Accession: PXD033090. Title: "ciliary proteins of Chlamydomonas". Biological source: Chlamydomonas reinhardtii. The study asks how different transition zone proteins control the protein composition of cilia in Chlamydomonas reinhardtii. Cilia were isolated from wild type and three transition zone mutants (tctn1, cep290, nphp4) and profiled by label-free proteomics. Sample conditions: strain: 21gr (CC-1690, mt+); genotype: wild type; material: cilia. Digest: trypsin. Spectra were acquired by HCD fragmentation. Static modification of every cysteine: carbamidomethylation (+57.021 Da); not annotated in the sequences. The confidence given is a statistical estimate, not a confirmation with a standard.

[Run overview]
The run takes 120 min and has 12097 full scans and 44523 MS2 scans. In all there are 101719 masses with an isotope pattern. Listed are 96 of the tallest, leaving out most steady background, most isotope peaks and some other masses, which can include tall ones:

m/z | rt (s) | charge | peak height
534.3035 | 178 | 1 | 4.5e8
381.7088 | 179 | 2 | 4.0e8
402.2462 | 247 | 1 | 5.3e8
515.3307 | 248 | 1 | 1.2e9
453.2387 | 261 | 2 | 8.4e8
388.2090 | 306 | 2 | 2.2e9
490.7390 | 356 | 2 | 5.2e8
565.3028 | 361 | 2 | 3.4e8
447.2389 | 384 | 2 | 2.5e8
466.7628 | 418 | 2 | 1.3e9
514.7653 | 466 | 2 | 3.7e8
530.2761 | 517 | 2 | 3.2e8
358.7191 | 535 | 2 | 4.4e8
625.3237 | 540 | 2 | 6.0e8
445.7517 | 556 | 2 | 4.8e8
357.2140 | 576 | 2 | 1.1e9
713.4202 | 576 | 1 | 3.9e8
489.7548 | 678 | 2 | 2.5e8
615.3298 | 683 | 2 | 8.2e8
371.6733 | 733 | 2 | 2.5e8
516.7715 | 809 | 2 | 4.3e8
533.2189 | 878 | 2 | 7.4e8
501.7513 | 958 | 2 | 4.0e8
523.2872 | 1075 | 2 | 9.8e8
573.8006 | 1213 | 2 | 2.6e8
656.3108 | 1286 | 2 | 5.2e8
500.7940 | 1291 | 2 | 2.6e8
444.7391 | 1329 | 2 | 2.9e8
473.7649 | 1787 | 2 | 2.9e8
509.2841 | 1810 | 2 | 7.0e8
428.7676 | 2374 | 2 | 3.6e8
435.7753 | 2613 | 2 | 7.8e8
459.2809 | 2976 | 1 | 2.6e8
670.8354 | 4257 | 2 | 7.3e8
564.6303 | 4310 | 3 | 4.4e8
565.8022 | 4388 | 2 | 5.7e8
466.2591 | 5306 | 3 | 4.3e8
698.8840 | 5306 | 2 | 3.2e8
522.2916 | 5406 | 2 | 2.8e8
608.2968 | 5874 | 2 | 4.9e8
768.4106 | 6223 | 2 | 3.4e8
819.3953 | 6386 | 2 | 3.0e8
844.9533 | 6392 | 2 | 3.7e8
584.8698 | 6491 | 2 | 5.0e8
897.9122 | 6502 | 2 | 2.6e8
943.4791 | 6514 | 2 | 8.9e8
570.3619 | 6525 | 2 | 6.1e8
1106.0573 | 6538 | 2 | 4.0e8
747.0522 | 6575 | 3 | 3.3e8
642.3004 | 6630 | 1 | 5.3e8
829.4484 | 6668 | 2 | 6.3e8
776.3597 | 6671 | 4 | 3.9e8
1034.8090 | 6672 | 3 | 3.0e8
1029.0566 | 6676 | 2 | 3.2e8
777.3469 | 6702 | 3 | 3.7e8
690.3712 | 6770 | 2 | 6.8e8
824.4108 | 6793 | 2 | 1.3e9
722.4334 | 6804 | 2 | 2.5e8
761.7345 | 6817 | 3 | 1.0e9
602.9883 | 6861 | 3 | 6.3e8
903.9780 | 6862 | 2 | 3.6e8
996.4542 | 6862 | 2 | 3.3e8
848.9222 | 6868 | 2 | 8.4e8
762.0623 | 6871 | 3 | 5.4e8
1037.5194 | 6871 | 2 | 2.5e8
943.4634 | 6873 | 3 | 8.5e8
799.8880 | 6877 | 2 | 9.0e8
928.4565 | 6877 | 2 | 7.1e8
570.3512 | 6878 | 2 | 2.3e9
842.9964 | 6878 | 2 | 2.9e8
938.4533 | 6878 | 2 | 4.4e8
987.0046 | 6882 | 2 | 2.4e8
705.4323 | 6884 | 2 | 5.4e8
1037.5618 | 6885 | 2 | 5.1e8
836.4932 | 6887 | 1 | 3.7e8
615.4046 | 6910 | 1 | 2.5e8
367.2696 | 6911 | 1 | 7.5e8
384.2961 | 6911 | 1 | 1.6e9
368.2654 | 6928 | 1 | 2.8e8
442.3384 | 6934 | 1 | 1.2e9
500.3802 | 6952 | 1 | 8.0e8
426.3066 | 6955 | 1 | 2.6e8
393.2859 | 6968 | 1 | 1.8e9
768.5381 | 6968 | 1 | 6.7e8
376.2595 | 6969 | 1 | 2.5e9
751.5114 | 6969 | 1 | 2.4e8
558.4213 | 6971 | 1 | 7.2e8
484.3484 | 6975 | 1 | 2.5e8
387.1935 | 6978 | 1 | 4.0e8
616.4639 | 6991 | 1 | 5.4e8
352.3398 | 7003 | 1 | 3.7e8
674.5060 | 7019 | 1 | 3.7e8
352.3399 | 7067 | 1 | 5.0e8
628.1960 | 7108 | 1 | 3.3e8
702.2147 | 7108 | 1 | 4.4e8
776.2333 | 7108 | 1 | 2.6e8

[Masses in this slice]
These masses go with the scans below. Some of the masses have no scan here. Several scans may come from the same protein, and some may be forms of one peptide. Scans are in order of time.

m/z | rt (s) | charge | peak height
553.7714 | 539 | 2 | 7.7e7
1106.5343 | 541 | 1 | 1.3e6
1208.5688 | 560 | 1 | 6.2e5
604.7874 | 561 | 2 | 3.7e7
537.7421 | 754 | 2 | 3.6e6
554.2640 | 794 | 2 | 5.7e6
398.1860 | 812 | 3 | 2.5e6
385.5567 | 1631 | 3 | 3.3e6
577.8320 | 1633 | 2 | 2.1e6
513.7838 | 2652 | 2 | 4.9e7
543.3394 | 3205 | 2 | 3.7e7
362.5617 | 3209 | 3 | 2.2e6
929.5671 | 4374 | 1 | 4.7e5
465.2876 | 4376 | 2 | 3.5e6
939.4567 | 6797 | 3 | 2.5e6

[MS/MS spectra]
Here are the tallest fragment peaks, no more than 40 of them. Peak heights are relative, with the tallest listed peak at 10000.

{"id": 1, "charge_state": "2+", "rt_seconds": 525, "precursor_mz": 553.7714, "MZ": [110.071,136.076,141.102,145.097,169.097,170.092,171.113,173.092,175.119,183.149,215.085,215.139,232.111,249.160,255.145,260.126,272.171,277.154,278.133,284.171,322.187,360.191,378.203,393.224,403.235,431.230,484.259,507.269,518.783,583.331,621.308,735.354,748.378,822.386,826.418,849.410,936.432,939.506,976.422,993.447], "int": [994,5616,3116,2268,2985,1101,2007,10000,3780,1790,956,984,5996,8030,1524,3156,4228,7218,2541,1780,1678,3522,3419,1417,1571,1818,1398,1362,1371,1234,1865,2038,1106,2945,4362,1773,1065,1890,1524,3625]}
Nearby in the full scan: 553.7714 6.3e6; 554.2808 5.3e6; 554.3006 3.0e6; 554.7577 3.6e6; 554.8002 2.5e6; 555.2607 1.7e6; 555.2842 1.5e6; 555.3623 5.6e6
Peptide: LGNSNNNAFR (0.99)
Source protein: EF-hand domain-containing protein (CHLRE_10g466650v5, A8I1S7)
Ions assigned:
- 171.113: b2
- 175.119: y1
- 322.187: y2
- 393.224: y3
- 507.269: y4
- 621.308: y5
- 735.354: y6
- 822.386: y7
- 936.432: y8
- 976.422: y9-NH3
- 993.447: y9

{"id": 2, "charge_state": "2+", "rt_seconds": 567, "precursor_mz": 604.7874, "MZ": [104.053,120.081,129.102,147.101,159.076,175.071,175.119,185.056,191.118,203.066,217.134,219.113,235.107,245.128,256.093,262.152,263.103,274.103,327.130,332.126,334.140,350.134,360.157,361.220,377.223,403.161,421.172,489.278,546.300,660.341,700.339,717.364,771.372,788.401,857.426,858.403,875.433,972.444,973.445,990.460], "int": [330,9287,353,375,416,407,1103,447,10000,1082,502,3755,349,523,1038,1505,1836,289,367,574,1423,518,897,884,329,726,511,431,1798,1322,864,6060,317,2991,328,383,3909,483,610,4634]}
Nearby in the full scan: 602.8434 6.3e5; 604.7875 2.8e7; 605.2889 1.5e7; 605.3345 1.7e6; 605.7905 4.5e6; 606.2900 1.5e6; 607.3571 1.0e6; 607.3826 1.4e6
Peptide: AFDSAGNGQVSR (0.99)
Source protein: EF-hand domain-containing protein (CHLRE_10g466650v5, A8I1S7)
Ions assigned:
- 120.081: imm F
- 159.076: internal SA
- 175.071: internal DS-CO
- 175.119: y1
- 185.056: internal DS-H2O
- 191.118: a2
- 203.066: internal DS
- 219.113: b2
- 235.107: internal FD-CO
- 245.128: y2-NH3
- 256.093: internal DSA-H2O
- 262.152: y2
- 263.103: internal FD
- 274.103: internal DSA
- 332.126: internal FDS-H2O
- 334.140: b3
- 350.134: internal FDS
- 361.220: y3
- 403.161: b4-H2O
- 421.172: b4
- 489.278: y4
- 546.300: y5
- 660.341: y6
- 700.339: y7-NH3
- 717.364: y7
- 771.372: y8-NH3
- 788.401: y8
- 857.426: y9-H2O
- 858.403: y9-NH3
- 875.433: y9
- 972.444: y10-H2O
- 990.460: y10

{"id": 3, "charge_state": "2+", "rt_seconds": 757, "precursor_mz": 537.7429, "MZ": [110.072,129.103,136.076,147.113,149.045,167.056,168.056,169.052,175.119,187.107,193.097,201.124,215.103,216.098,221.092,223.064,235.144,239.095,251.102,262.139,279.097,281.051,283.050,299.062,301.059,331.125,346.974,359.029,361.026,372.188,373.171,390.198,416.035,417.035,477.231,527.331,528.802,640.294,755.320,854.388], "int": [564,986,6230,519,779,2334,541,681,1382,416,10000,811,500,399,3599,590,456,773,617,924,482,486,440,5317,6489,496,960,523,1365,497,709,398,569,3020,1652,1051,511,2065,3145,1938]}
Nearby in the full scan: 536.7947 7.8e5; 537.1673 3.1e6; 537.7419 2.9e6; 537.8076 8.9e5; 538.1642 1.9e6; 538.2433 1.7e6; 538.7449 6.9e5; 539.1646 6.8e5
Peptide: GYVDYSQDK (0.99)
Source protein: EF-hand domain-containing protein (CHLRE_10g466650v5, A8I1S7)
Ions assigned:
- 129.103: y1-H2O
- 136.076: imm Y
- 147.113: y1
- 187.107: internal VD-CO
- 193.097: a2
- 215.103: internal VD
- 216.098: internal SQ
- 221.092: b2
- 251.102: internal YS
- 262.139: y2
- 279.097: internal DY
- 331.125: internal SQD
- 372.188: y3-H2O
- 373.171: y3-NH3
- 390.198: y3
- 477.231: y4
- 640.294: y5
- 755.320: y6
- 854.388: y7

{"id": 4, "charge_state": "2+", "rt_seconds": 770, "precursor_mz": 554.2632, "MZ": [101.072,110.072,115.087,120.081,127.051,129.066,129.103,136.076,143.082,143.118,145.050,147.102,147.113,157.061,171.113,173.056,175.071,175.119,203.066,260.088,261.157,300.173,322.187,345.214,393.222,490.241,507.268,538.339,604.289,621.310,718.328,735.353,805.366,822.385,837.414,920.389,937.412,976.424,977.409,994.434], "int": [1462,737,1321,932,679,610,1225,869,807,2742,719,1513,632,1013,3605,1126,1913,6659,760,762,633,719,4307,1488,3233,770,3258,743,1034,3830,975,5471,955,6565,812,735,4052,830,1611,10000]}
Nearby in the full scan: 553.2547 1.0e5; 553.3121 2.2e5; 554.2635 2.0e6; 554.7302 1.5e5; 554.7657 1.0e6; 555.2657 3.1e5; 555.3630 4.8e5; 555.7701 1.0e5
Against scan 1, the neutral mass is about 0.98 Da heavier. Shared peaks include scan 1's b2, y1, y2, y3, y4, y5, y6 and y7. Shifted by that mass: that scan's y8 to 937.412, y9 to 994.434.
Peptide: LGN[Deamidated]SNNNAFR (0.99)
Source protein: EF-hand domain-containing protein (CHLRE_10g466650v5, A8I1S7)
Ions assigned:
- 120.081: imm F
- 143.118: a2
- 171.113: b2
- 173.056: internal GN[Deamidated]
- 175.071: internal N[Deamidated]S-CO
- 175.119: y1
- 203.066: internal N[Deamidated]S
- 260.088: internal GN[Deamidated]S
- 322.187: y2
- 393.222: y3
- 490.241: y4-NH3
- 507.268: y4
- 604.289: y5-NH3
- 621.310: y5
- 718.328: y6-NH3
- 735.353: y6
- 805.366: y7-NH3
- 822.385: y7
- 920.389: y8-NH3
- 937.412: y8
- 976.424: y9-H2O
- 977.409: y9-NH3
- 994.434: y9

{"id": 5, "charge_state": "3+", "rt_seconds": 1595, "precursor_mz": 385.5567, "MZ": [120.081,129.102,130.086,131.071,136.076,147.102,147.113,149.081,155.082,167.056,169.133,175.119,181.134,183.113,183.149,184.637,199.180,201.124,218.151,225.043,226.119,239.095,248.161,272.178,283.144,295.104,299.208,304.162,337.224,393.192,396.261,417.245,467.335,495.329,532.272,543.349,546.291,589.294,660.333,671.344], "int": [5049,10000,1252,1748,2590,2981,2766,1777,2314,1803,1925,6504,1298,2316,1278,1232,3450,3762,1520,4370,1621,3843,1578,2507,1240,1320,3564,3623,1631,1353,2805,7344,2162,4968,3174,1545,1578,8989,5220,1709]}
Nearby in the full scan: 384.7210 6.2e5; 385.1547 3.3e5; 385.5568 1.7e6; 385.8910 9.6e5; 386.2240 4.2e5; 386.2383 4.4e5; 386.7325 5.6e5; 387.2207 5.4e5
Peptide: KIGPVAGDLER (0.99)
Source protein: EF-hand domain-containing protein (CHLRE_10g466650v5, A8I1S7)
Ions assigned:
- 175.119: y1
- 299.208: b3
- 304.162: y2
- 396.261: b4
- 417.245: y3
- 467.335: a5
- 495.329: b5
- 532.272: y4
- 589.294: y5
- 660.333: y6

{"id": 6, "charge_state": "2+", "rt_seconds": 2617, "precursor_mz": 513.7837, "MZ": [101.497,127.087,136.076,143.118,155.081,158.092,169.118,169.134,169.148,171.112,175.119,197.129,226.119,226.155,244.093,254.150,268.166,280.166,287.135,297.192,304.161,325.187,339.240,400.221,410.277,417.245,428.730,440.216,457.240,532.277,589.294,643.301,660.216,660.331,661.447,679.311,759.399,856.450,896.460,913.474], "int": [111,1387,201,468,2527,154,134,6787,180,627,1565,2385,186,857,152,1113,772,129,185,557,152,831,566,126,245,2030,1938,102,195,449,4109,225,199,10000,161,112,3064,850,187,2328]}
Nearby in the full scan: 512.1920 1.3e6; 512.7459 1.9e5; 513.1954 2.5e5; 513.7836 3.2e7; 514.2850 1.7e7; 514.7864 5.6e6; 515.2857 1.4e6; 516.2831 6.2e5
Relative to scan 5, the neutral mass is about 128.10 Da lighter. Recurring here: scan 5's y1, y2, y3, y4, y5 and y6. Shifted by that mass: scan 5's b3 to 171.112 (b2 here), b4 to 268.166 (b3 here).
Peptide: IGPVAGDLER (0.99)
Source protein: EF-hand domain-containing protein (CHLRE_10g466650v5, A8I1S7)
Ions assigned:
- 127.087: internal GP-CO
- 143.118: a2
- 155.081: internal GP
- 158.092: y1-NH3
- 169.134: internal PV-CO
- 171.112: b2
- 175.119: y1
- 197.129: internal PV
- 244.093: internal AGD
- 254.150: internal GPV
- 268.166: b3
- 287.135: y2-NH3
- 304.161: y2
- 325.187: internal GPVA
- 400.221: y3-NH3
- 417.245: y3
- 428.730: y8²⁺
- 440.216: internal PVAGD
- 457.240: y9²⁺
- 532.277: y4
- 589.294: y5
- 643.301: y6-NH3
- 660.331: y6
- 759.399: y7
- 856.450: y8
- 913.474: y9

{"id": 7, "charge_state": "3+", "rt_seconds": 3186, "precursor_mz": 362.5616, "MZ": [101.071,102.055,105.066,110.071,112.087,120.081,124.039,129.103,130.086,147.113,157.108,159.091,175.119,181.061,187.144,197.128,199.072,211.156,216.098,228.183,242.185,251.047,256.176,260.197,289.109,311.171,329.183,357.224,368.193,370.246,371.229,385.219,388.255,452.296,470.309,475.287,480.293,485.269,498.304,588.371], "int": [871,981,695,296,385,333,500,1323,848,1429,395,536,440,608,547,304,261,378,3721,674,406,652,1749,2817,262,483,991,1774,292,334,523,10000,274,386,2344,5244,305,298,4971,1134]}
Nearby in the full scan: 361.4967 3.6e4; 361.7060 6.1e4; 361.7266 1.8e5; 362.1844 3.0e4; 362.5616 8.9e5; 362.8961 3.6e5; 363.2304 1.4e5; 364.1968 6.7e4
Peptide: RVELLSQLK (0.99)
Source protein: EF-hand domain-containing protein (CHLRE_10g466650v5, A8I1S7)
Ions assigned:
- 101.071: imm Q
- 102.055: imm E
- 112.087: imm R-NH3
- 120.081: b2-NH3²⁺
- 129.103: y1-H2O
- 130.086: y1-NH3
- 147.113: y1
- 216.098: internal SQ
- 228.183: a2
- 242.185: y2-H2O
- 256.176: b2
- 260.197: y2
- 311.171: internal LSQ-H2O
- 329.183: internal LSQ
- 357.224: a3
- 368.193: b3-NH3
- 370.246: y3-H2O
- 371.229: y3-NH3
- 385.219: b3
- 388.255: y3
- 470.309: a4
- 475.287: y4
- 480.293: b4-H2O
- 498.304: b4
- 588.371: y5

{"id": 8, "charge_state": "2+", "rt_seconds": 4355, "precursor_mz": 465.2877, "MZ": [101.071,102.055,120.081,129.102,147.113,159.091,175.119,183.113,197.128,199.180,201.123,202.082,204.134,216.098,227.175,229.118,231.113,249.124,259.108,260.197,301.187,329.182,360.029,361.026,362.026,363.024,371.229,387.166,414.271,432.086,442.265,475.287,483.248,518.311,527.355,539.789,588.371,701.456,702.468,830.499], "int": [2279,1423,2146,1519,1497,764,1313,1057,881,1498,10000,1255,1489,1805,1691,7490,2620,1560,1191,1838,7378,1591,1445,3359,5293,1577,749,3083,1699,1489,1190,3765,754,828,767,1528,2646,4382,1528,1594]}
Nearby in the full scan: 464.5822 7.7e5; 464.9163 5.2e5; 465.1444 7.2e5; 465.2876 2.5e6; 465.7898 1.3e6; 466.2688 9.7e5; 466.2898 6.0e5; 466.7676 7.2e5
Against scan 7, the neutral mass is about 156.10 Da lighter. Recurring here: scan 7's y1, y2, y4 and y5. Moved by the same mass: that scan's b3 to 229.118 (b2 here).
Peptide: VELLSQLK (0.99)
Source protein: EF-hand domain-containing protein (CHLRE_10g466650v5, A8I1S7)
Ions assigned:
- 101.071: imm Q
- 102.055: imm E
- 129.102: y1-H2O
- 147.113: y1
- 201.123: a2
- 229.118: b2
- 260.197: y2
- 329.182: internal LSQ
- 371.229: y3-NH3
- 442.265: internal LLSQ
- 475.287: y4
- 588.371: y5
- 701.456: y6
- 830.499: y7

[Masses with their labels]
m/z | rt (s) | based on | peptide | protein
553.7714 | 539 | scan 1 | LGNSNNNAFR | EF-hand domain-containing protein (A8I1S7)
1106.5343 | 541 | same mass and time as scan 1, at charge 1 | LGNSNNNAFR | EF-hand domain-containing protein (A8I1S7)
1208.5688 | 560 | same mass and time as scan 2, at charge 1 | AFDSAGNGQVSR | EF-hand domain-containing protein (A8I1S7)
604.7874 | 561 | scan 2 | AFDSAGNGQVSR | EF-hand domain-containing protein (A8I1S7)
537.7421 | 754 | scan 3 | GYVDYSQDK | EF-hand domain-containing protein (A8I1S7)
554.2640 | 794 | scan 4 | LGN[Deamidated]SNNNAFR | EF-hand domain-containing protein (A8I1S7)
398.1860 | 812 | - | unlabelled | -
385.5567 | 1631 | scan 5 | KIGPVAGDLER | EF-hand domain-containing protein (A8I1S7)
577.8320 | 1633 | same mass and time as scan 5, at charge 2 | KIGPVAGDLER | EF-hand domain-containing protein (A8I1S7)
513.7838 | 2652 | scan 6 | IGPVAGDLER | EF-hand domain-containing protein (A8I1S7)
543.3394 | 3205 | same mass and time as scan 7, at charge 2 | RVELLSQLK | EF-hand domain-containing protein (A8I1S7)
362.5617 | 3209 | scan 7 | RVELLSQLK | EF-hand domain-containing protein (A8I1S7)
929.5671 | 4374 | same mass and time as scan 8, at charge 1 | VELLSQLK | EF-hand domain-containing protein (A8I1S7)
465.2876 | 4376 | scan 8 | VELLSQLK | EF-hand domain-containing protein (A8I1S7)
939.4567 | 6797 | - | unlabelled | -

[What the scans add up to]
- Scans 1, 2, 3, 4, 5, 6, 7 and 8: 7 peptides of EF-hand domain-containing protein (CHLRE_10g466650v5, A8I1S7). These scans cover residues 177-186, 258-266, 272-280, 282-292 and 296-307 of its 352 residues.